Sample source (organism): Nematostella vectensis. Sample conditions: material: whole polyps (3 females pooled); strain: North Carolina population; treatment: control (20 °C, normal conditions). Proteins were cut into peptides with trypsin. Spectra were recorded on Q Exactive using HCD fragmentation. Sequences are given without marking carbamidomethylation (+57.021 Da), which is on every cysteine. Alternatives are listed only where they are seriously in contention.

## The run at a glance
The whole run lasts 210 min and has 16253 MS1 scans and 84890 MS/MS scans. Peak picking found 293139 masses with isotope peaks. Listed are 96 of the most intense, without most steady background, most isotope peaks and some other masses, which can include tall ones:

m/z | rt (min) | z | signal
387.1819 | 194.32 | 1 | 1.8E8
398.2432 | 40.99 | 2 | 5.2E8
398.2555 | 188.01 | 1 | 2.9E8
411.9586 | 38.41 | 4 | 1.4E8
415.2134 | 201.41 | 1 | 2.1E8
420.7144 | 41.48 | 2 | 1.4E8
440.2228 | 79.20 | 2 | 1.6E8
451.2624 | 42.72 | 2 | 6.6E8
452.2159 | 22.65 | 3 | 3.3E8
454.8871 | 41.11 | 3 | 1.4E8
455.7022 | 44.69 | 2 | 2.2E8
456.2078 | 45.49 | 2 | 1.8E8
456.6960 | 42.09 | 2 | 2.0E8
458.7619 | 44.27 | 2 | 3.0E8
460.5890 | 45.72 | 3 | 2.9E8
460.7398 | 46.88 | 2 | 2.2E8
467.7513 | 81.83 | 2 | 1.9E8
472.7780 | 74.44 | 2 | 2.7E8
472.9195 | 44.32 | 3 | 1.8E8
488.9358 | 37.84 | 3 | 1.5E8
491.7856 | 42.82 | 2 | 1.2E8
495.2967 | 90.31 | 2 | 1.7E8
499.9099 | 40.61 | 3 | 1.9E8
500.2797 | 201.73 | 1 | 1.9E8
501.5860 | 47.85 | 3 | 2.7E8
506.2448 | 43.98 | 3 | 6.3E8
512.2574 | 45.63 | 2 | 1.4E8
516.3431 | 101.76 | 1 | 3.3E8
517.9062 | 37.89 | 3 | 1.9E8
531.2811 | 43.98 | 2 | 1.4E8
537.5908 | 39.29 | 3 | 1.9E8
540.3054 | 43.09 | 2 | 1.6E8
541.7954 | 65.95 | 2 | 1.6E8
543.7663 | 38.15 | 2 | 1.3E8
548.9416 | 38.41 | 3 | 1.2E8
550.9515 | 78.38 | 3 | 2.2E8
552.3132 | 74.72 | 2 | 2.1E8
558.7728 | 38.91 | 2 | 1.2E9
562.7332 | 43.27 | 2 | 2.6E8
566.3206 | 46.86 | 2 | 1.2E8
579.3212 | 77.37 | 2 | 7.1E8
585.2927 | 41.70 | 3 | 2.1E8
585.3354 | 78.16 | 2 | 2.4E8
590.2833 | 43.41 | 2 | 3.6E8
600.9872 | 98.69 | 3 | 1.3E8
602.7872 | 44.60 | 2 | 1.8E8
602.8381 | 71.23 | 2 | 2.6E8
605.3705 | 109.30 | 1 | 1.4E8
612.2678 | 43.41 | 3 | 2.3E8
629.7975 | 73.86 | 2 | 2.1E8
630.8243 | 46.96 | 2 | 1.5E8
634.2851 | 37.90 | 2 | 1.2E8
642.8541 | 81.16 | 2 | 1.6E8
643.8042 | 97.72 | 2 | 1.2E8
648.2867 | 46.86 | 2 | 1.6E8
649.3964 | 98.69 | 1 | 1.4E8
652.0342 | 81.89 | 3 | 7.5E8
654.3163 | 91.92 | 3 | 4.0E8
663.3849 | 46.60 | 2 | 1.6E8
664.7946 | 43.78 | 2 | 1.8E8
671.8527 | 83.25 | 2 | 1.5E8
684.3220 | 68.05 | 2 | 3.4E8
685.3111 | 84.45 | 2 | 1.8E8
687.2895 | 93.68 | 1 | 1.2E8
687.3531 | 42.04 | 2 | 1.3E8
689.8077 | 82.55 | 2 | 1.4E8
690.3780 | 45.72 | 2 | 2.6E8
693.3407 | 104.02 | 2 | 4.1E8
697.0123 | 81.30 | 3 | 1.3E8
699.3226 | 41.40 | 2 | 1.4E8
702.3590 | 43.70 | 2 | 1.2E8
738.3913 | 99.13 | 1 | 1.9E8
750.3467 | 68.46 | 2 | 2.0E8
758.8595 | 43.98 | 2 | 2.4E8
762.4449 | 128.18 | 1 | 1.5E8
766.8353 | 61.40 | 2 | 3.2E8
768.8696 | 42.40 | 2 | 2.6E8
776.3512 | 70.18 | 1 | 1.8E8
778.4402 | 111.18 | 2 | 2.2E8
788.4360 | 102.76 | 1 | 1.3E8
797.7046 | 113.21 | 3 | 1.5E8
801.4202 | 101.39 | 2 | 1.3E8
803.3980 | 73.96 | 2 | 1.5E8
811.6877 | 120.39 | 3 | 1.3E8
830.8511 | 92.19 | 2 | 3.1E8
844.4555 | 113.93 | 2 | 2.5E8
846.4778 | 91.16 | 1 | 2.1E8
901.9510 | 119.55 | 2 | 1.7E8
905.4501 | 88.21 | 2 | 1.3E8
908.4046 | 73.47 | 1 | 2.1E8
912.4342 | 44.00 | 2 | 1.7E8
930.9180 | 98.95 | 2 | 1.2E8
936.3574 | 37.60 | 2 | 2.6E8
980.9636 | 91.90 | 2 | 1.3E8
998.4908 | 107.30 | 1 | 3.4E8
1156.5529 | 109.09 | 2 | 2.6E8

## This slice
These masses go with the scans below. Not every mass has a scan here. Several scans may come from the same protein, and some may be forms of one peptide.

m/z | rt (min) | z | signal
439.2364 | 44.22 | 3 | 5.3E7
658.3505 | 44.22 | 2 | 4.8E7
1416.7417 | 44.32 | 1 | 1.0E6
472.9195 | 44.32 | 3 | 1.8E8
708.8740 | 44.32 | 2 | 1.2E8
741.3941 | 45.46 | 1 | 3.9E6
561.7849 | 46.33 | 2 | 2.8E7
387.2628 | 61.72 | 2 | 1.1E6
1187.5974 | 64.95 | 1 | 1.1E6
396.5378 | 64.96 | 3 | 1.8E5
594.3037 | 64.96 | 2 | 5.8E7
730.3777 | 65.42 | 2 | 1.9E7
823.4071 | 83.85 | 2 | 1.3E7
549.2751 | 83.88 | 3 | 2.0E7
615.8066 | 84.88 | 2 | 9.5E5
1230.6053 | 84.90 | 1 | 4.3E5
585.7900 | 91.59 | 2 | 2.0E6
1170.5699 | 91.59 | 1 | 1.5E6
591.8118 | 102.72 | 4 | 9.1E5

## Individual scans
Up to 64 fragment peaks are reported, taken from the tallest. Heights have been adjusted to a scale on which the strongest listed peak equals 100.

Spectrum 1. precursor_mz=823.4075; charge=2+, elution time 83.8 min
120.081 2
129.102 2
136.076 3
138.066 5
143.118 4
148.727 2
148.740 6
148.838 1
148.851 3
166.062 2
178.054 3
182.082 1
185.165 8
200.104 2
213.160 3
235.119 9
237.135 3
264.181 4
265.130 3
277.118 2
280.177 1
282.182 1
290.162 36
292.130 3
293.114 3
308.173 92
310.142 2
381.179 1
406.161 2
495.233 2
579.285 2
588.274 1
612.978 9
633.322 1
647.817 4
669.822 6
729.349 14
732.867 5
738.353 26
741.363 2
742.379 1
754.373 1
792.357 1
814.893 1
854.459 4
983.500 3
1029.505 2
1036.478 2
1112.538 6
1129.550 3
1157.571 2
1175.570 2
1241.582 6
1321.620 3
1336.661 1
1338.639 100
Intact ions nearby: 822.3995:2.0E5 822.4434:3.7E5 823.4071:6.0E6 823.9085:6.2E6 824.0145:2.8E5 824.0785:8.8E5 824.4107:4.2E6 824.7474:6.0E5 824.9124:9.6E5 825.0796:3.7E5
Ions assigned: {"y1": 182.082, "y2": 310.142, "y3": 381.179, "y6": 741.363, "y7": 854.459, "y8": 983.500, "y9": 1112.538, "y10": 1241.582, "y11": 1338.639, "y11(2+)": 669.822, "y12(2+)": 738.353, "b3": 308.173, "b7": 792.357, "b11(2+)": 633.322, "b12": 1336.661, "b13(2+)": 732.867, "y2-H2O": 292.130, "y2-NH3": 293.114, "y11-NH3": 1321.620, "y12-H2O(2+)": 729.349, "b3-H2O": 290.162, "a2": 143.118, "a3": 280.177, "prec-NH3(2+)": 814.893, "int(AQ)": 200.104, "int(HP)": 235.119, "int(VH)": 237.135, "int(PEEELR)": 754.373, "immonium F": 120.081, "immonium Y": 136.076}
Best match: AVHPEEELRGFAQY
Estimated confidence: secure, 99%
Source protein: Vitellogenin (NEMVEDRAFT_v1g205229, A7S177)

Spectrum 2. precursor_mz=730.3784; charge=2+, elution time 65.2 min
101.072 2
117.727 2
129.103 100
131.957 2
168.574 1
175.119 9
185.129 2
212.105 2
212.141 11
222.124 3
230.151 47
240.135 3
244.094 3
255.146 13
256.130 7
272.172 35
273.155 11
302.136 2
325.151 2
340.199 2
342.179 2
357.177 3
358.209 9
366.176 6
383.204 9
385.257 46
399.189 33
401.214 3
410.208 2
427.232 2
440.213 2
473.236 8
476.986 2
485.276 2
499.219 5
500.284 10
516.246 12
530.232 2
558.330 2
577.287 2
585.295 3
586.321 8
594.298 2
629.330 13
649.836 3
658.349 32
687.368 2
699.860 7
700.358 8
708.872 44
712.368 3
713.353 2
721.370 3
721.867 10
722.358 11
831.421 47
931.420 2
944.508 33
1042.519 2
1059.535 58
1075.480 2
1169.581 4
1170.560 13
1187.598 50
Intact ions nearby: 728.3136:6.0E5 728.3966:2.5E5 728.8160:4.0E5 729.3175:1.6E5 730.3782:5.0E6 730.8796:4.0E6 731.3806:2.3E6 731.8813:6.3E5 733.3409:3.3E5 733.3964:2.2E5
Ions assigned: {"y1": 175.119, "y2": 272.172, "y3": 385.257, "y4": 500.284, "y8": 944.508, "y9": 1059.535, "y10": 1187.598, "y10(2+)": 594.298, "y11(2+)": 658.349, "b2": 273.155, "b3": 401.214, "b4": 516.246, "b5": 629.330, "b7": 831.421, "b9": 1075.480, "y9-NH3": 1042.519, "y10-H2O": 1169.581, "y10-H2O(2+)": 585.295, "y11-NH3(2+)": 649.836, "b2-H2O": 255.146, "b2-NH3": 256.130, "b3-H2O": 383.204, "b4-NH3": 499.219, "b6-H2O": 712.368, "b6-NH3": 713.353, "b6-NH3(2+)": 357.177, "b10-H2O": 1170.560, "prec-H2O(2+)": 721.370, "prec-NH3(2+)": 721.867, "int(QD)": 244.094, "int(KQDL)": 485.276, "immonium Q": 101.072}
Best match: (+43.01)-TKQDLTTEDIPR
Estimated confidence: probable, 85%
Source protein: Vitellogenin (NEMVEDRAFT_v1g205229, A7S177)

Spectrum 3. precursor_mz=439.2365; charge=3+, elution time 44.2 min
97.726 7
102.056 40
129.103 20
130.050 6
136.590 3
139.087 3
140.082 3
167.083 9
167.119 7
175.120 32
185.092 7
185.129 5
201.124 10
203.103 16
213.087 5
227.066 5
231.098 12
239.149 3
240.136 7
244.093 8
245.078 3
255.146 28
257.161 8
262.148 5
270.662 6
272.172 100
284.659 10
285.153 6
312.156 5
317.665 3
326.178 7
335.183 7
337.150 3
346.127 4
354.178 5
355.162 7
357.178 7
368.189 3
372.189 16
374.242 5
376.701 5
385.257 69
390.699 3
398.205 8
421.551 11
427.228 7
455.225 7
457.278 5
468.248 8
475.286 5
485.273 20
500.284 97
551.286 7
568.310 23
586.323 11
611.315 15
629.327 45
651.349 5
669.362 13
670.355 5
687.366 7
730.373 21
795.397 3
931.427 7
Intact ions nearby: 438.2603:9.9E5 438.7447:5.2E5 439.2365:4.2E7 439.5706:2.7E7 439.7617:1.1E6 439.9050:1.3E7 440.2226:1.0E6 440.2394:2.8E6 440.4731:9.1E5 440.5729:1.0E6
Relative to scan 2, the neutral mass is about 144.05 Da lighter. Recurring here: scan 2's y1, y2, y3 and y4. Moved by the same mass: scan 2's b3 to 257.161 (b2 here), b4 to 372.189 (b3 here), b5 to 485.273 (b4 here), b7 to 687.366 (b6 here).
Ions assigned: {"y1": 175.120, "y2": 272.172, "y2(2+)": 136.590, "y3": 385.257, "y4": 500.284, "y5": 629.327, "y6": 730.373, "b2": 257.161, "b3": 372.189, "b4": 485.273, "b5": 586.323, "b6": 687.366, "y2-NH3": 255.146, "y5-H2O": 611.315, "y6-NH3(2+)": 357.178, "b2-H2O": 239.149, "b2-NH3": 240.136, "b3-H2O": 354.178, "b3-NH3": 355.162, "b4-NH3": 468.248, "b5-H2O": 568.310, "b5-H2O(2+)": 284.659, "b5-NH3(2+)": 285.153, "b6-H2O": 669.362, "b6-H2O(2+)": 335.183, "a4": 457.278, "int(TT-H2O)": 185.092, "int(TT)": 203.103, "int(TE-H2O)": 213.087, "int(ED-H2O)": 227.066, "int(TE)": 231.098, "int(QD)": 244.093, "int(ED)": 245.078, "int(TED)": 346.127, "immonium E": 102.056}
Best match: KQDLTTEDIPR
Estimated confidence: secure, 99%
Source protein: Vitellogenin (NEMVEDRAFT_v1g205229, A7S177)

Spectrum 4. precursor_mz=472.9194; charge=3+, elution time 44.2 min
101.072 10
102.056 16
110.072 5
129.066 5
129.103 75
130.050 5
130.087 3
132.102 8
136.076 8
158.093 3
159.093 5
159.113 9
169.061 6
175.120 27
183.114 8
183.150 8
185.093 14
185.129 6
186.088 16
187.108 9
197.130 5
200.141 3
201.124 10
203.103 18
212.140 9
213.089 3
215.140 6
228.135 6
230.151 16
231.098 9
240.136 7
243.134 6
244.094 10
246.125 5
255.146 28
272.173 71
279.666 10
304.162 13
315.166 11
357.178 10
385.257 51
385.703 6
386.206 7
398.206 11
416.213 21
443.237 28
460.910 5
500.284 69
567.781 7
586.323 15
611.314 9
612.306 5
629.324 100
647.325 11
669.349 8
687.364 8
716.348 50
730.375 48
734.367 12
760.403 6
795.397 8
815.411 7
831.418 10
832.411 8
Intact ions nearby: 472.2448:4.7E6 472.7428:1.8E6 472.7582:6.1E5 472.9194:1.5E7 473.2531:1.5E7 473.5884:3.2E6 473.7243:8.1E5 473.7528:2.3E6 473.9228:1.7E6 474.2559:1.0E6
Relative to scan 2, this peptide measures about 43.01 Da lighter. Recurring here: scan 2's y1, y2, y3 and y4. Moved by the same mass: that scan's b2 to 230.151, b5 to 586.323.
Ions assigned: {"y1": 175.120, "y2": 272.173, "y3": 385.257, "y4": 500.284, "y5": 629.324, "y5(2+)": 315.166, "y6": 730.375, "y7": 831.418, "y7(2+)": 416.213, "b2": 230.151, "b5": 586.323, "b6": 687.364, "y1-NH3": 158.093, "y2-NH3": 255.146, "y5-H2O": 611.314, "y5-NH3": 612.306, "y6-NH3(2+)": 357.178, "b2-H2O": 212.140, "b6-H2O": 669.349, "b7-H2O(2+)": 385.703, "int(TT-H2O)": 185.093, "int(LT-H2O)": 197.130, "int(TT)": 203.103, "int(TE-H2O)": 213.089, "int(LT)": 215.140, "int(TE)": 231.098, "int(QD)": 244.094, "immonium Q": 101.072, "immonium E": 102.056}
Best match: TKQDLTTEDIPR
Estimated confidence: secure, 98%
Source protein: Vitellogenin (NEMVEDRAFT_v1g205229, A7S177)

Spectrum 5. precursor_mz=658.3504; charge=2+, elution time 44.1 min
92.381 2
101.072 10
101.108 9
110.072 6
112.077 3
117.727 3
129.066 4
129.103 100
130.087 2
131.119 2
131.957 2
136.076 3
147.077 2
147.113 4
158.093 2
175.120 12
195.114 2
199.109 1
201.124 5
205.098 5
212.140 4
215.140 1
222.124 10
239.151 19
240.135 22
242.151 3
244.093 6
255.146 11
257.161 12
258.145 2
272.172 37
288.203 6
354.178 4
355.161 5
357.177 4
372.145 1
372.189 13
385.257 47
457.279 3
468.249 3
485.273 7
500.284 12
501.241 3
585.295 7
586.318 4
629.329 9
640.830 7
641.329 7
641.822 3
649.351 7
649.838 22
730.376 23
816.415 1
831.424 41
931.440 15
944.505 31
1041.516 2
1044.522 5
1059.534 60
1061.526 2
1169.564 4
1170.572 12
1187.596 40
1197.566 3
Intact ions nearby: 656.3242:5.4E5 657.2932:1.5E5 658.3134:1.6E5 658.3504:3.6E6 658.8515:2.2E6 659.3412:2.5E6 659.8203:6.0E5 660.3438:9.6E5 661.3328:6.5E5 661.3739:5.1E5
The same neutral mass as scan 3, at another charge and at about the same time. Shared peaks include that scan's b4, b5, y1, y2, y3, y4, y5 and y6.
Ions assigned: {"y1": 175.120, "y2": 272.172, "y3": 385.257, "y4": 500.284, "y5": 629.329, "y6": 730.376, "y7": 831.424, "y8": 944.505, "y9": 1059.534, "y10": 1187.596, "b2": 257.161, "b3": 372.189, "b4": 485.273, "b5": 586.318, "b7": 816.415, "b8": 931.440, "b9": 1044.522, "y1-NH3": 158.093, "y2-NH3": 255.146, "y6-NH3(2+)": 357.177, "y9-H2O": 1041.516, "y10-NH3": 1170.572, "y10-H2O(2+)": 585.295, "b2-H2O": 239.151, "b2-NH3": 240.135, "b3-H2O": 354.178, "b3-NH3": 355.161, "b4-NH3": 468.249, "a1": 101.108, "a4": 457.279, "prec-NH3(2+)": 649.838, "int(LT)": 215.140, "int(QD)": 244.093, "immonium Q": 101.072}
Best match: KQDLTTEDIPR
Estimated confidence: secure, 99%
Source protein: Vitellogenin (NEMVEDRAFT_v1g205229, A7S177)

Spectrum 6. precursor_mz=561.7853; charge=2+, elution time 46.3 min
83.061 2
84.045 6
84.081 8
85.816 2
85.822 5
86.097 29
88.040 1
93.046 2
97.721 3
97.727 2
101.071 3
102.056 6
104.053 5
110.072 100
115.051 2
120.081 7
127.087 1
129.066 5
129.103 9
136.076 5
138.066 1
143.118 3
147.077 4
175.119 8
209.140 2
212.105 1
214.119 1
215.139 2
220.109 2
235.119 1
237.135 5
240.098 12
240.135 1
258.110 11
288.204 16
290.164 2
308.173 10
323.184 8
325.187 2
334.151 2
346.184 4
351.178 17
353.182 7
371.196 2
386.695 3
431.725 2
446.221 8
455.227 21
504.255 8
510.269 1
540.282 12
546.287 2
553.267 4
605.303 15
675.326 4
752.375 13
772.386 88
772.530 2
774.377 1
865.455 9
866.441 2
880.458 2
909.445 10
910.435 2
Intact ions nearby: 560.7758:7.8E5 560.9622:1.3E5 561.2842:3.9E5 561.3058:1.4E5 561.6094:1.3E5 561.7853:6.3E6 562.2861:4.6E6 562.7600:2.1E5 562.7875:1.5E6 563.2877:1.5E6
Ions assigned: {"y1": 175.119, "y2": 288.204, "y4": 546.287, "y6": 772.386, "y6(2+)": 386.695, "y7": 909.445, "y7(2+)": 455.227, "b1": 115.051, "b2": 214.119, "b3": 351.178, "y7-H2O(2+)": 446.221, "a3": 323.184, "prec-NH3(2+)": 553.267, "int(VH-CO)": 209.140, "int(HP)": 235.119, "int(VH)": 237.135, "immonium E-H2O": 84.045, "immonium L/I": 86.097, "immonium E": 102.056, "immonium H": 110.072}
Best match: (+43.01)-AVHPEEELR
Estimated confidence: favoured, 80%
Source protein: Vitellogenin (NEMVEDRAFT_v1g205229, A7S177), if the peptide is right

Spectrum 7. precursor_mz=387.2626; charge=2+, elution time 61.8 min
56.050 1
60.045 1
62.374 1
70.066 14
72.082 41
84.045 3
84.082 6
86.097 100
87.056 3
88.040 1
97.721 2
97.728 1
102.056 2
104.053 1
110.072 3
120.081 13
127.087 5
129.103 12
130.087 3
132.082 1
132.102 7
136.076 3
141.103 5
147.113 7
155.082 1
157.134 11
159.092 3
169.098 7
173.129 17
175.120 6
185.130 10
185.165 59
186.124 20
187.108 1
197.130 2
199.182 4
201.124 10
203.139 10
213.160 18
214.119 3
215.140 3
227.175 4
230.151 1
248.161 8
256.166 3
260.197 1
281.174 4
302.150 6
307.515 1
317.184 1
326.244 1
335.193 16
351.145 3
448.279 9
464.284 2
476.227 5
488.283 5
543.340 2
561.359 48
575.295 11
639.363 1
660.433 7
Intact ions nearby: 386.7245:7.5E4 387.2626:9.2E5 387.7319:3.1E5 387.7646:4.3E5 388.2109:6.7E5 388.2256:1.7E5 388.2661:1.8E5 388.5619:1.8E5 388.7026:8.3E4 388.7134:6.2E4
Ions assigned: {"y1": 147.113, "y2": 248.161, "y3": 335.193, "y4": 448.279, "y5": 561.359, "y6": 660.433, "b2": 213.160, "b3": 326.244, "y1-H2O": 129.103, "y1-NH3": 130.087, "y2-H2O": 230.151, "y3-H2O": 317.184, "a2": 185.165, "int(LS-CO)": 173.129, "int(LL-CO)": 199.182, "int(LS)": 201.124, "int(LL)": 227.175, "immonium S": 60.045, "immonium V": 72.082, "immonium K-NH3": 84.082, "immonium L/I": 86.097}
Best match: LVLLSTK
Estimated confidence: secure, 99%
Source protein: Vitellogenin (NEMVEDRAFT_v1g205229, A7S177)

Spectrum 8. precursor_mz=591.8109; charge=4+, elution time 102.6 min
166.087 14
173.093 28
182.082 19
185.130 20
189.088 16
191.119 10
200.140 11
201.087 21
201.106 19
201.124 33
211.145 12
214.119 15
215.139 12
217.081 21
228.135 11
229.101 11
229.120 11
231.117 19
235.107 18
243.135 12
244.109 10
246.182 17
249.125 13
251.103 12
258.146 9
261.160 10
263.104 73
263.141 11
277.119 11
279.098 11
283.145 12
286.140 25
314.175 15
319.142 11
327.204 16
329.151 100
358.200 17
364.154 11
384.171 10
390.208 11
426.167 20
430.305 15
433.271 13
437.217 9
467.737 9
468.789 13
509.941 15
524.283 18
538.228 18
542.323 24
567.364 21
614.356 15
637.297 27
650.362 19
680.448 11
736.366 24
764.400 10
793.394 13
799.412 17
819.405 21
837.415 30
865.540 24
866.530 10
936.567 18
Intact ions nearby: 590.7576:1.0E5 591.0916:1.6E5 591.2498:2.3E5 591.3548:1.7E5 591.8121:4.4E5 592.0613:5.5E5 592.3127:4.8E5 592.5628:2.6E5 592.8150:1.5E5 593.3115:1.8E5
Ions assigned: {"y2": 246.182, "y4": 430.305, "y5": 567.364, "y6": 680.448, "y8": 865.540, "y8(2+)": 433.271, "y9": 936.567, "y9(2+)": 468.789, "y10(2+)": 542.323, "y12(2+)": 650.362, "y14(2+)": 764.400, "y14(3+)": 509.941, "b2": 201.087, "b5": 538.228, "b6": 637.297, "b7": 736.366, "b8": 837.415, "b9(2+)": 467.737, "b8-H2O": 819.405, "a2": 173.093, "int(SEF)": 364.154, "int(EAHV)": 437.217}
Best match: AEEAHVVTPMSEFAGQIHAIVK
Estimated confidence: secure, 99%
Source protein: Vitellogenin (NEMVEDRAFT_v1g205229, A7S177)

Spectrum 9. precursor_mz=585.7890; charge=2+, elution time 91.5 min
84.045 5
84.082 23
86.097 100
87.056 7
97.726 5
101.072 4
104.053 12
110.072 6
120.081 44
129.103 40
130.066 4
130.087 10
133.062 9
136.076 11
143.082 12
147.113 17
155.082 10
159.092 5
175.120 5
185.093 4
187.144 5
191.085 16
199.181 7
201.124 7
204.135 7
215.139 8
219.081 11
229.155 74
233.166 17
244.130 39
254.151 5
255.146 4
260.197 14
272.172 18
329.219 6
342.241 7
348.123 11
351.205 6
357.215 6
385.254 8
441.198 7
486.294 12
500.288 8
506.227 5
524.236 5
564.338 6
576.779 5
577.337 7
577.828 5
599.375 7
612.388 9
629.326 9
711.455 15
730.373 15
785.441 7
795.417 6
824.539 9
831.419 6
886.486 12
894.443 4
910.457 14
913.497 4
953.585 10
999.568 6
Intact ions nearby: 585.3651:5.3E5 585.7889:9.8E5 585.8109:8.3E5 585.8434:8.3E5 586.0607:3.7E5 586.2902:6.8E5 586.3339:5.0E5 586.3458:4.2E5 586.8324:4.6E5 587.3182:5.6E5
Against scan 5, the neutral mass is about 145.12 Da lighter. The peaks in common include scan 5's y1, y2, y3, y4, y5, y6 and y7. Shifted by that mass: scan 5's b5 to 441.198 (b4 here).
Ions assigned: {"y1": 175.120, "y2": 272.172, "y3": 385.254, "y4": 500.288, "y5": 629.326, "y6": 730.373, "y7": 831.419, "b4": 441.198, "y2-NH3": 255.146, "b5-H2O": 524.236, "a1": 84.045, "prec-H2O(2+)": 576.779, "immonium L/I": 86.097, "immonium Q": 101.072}
Best match: (-17.03)-QDLTTEDIPR
Estimated confidence: secure, 99%
Source protein: Vitellogenin (NEMVEDRAFT_v1g205229, A7S177)

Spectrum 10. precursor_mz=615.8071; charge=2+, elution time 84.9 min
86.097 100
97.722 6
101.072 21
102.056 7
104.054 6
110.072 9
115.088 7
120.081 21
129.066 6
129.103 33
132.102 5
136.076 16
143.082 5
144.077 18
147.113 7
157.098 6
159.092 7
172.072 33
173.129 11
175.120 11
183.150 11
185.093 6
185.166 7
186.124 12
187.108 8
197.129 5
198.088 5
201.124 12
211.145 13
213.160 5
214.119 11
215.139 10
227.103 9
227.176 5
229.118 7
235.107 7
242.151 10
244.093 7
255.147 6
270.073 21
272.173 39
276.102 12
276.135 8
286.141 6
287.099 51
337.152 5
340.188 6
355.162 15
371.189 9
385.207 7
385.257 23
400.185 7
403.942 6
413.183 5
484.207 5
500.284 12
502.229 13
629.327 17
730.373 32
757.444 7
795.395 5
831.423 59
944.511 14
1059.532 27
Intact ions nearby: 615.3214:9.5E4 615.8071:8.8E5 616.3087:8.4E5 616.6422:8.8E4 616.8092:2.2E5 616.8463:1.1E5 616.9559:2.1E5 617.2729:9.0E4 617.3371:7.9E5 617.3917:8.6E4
Relative to scan 2, this peptide measures about 229.14 Da lighter. Shared peaks include that scan's y1, y2, y3, y4, y8 and y9. Moved by the same mass: scan 2's b3 to 172.072 (b1 here), b4 to 287.099 (b2 here), b5 to 400.185 (b3 here).
Ions assigned: {"y1": 175.120, "y2": 272.173, "y3": 385.257, "y4": 500.284, "y5": 629.327, "y6": 730.373, "y7": 831.423, "y8": 944.511, "y9": 1059.532, "b1": 172.072, "b2": 287.099, "b3": 400.185, "y2-NH3": 255.147, "b2-NH3": 270.073, "b4-NH3": 484.207, "a1": 144.077, "int(IP-CO)": 183.150, "int(LT-H2O)": 197.129, "int(DL-CO)": 201.124, "int(IP)": 211.145, "int(LT)": 215.139, "int(DL)": 229.118, "immonium L/I": 86.097, "immonium Q": 101.072, "immonium E": 102.056}
Best match: (+43.01)-QDLTTEDIPR
Estimated confidence: probable, 90%
Source protein: Vitellogenin (NEMVEDRAFT_v1g205229, A7S177)

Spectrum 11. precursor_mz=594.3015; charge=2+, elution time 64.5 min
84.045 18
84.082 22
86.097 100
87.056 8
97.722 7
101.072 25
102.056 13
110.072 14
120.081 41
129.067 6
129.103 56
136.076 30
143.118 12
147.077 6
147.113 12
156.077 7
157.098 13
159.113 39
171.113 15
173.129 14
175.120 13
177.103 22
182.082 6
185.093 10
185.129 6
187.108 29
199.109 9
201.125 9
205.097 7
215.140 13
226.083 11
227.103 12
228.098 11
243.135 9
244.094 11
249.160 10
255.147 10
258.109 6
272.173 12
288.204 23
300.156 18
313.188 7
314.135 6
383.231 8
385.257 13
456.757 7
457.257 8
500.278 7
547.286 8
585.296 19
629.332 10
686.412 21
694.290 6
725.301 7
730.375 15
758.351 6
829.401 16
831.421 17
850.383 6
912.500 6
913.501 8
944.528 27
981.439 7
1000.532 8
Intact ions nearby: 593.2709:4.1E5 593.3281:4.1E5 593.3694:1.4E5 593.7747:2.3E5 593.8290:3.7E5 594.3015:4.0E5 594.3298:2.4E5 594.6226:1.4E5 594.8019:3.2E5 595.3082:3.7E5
Relative to scan 9, the neutral mass is about 17.03 Da heavier. Shared peaks include that scan's y1, y2, y3, y4, y5, y6 and y7.
Ions assigned: {"y1": 175.120, "y2": 272.173, "y3": 385.257, "y4": 500.278, "y5": 629.332, "y6": 730.375, "y7": 831.421, "b2": 244.094, "y2-NH3": 255.147, "b2-H2O": 226.083, "a1": 101.072, "prec-H2O(2+)": 585.296, "immonium E-H2O": 84.045, "immonium L/I": 86.097, "immonium E": 102.056}
Best match: QDLTTEDIPR
Estimated confidence: secure, 99%
Source protein: Vitellogenin (NEMVEDRAFT_v1g205229, A7S177)

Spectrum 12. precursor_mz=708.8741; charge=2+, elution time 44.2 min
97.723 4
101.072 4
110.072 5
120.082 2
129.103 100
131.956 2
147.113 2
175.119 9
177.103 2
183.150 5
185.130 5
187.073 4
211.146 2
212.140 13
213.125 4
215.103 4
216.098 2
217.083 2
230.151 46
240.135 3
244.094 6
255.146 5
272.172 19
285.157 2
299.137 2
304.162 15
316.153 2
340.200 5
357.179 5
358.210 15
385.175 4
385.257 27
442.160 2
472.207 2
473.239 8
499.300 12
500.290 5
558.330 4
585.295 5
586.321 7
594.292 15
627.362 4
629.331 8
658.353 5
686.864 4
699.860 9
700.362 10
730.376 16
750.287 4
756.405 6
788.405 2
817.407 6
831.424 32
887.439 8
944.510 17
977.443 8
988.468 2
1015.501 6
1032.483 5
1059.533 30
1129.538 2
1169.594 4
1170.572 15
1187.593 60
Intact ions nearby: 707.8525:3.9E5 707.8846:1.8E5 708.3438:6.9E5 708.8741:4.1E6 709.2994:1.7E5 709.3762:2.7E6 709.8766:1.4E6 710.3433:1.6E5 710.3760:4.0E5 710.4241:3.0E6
The same neutral mass as scan 4, in a different charge state and at about the same time. The peaks in common include that scan's b5, y1, y2, y3, y4, y5, y6 and y7.
Ions assigned: {"y1": 175.119, "y2": 272.172, "y3": 385.257, "y4": 500.290, "y5": 629.331, "y6": 730.376, "y7": 831.424, "y8": 944.510, "y9": 1059.533, "y10": 1187.593, "y10(2+)": 594.292, "y11(2+)": 658.353, "b2": 230.151, "b3": 358.210, "b4": 473.239, "b5": 586.321, "b9": 1032.483, "y2-NH3": 255.146, "y6-NH3(2+)": 357.179, "y10-H2O": 1169.594, "y10-NH3": 1170.572, "y10-H2O(2+)": 585.295, "b2-H2O": 212.140, "b2-NH3": 213.125, "b3-H2O": 340.200, "a5": 558.330, "prec-H2O(2+)": 699.860, "prec-NH3(2+)": 700.362, "int(IP-CO)": 183.150, "int(IP)": 211.146, "int(QD-CO)": 216.098, "int(QD)": 244.094, "immonium Q": 101.072}
Best match: TKQDLTTEDIPR
Estimated confidence: secure, 99%
Source protein: Vitellogenin (NEMVEDRAFT_v1g205229, A7S177)

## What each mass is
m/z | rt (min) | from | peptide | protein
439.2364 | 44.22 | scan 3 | KQDLTTEDIPR | Vitellogenin (A7S177)
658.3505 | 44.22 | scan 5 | KQDLTTEDIPR | Vitellogenin (A7S177)
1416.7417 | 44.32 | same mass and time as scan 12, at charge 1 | TKQDLTTEDIPR | Vitellogenin (A7S177)
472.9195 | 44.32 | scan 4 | TKQDLTTEDIPR | Vitellogenin (A7S177)
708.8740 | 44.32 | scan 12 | TKQDLTTEDIPR | Vitellogenin (A7S177)
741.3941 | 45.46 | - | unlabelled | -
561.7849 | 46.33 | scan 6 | (+43.01)-AVHPEEELR (uncertain) | Vitellogenin (A7S177), if the peptide is right
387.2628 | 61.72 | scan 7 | LVLLSTK | Vitellogenin (A7S177)
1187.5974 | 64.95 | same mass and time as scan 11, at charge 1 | QDLTTEDIPR | Vitellogenin (A7S177)
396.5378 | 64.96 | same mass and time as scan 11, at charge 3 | QDLTTEDIPR | Vitellogenin (A7S177)
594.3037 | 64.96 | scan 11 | QDLTTEDIPR | Vitellogenin (A7S177)
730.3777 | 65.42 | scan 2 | (+43.01)-TKQDLTTEDIPR | Vitellogenin (A7S177)
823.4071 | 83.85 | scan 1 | AVHPEEELRGFAQY | Vitellogenin (A7S177)
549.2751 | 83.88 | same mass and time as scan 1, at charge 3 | AVHPEEELRGFAQY | Vitellogenin (A7S177)
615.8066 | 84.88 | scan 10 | (+43.01)-QDLTTEDIPR | Vitellogenin (A7S177)
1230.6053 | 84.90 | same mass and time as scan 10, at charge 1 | (+43.01)-QDLTTEDIPR | Vitellogenin (A7S177)
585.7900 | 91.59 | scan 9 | (-17.03)-QDLTTEDIPR | Vitellogenin (A7S177)
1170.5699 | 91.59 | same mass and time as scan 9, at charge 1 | (-17.03)-QDLTTEDIPR | Vitellogenin (A7S177)
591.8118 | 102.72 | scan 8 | AEEAHVVTPMSEFAGQIHAIVK | Vitellogenin (A7S177)

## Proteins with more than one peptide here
- Scans 1, 2, 3, 4, 5, 7, 8, 9, 10, 11 and 12: 6 peptides of Vitellogenin (NEMVEDRAFT_v1g205229, A7S177). These scans cover residues 313-334, 337-343, 362-375 and 392-403 of its 1488 residues. Scan 6 may belong here too.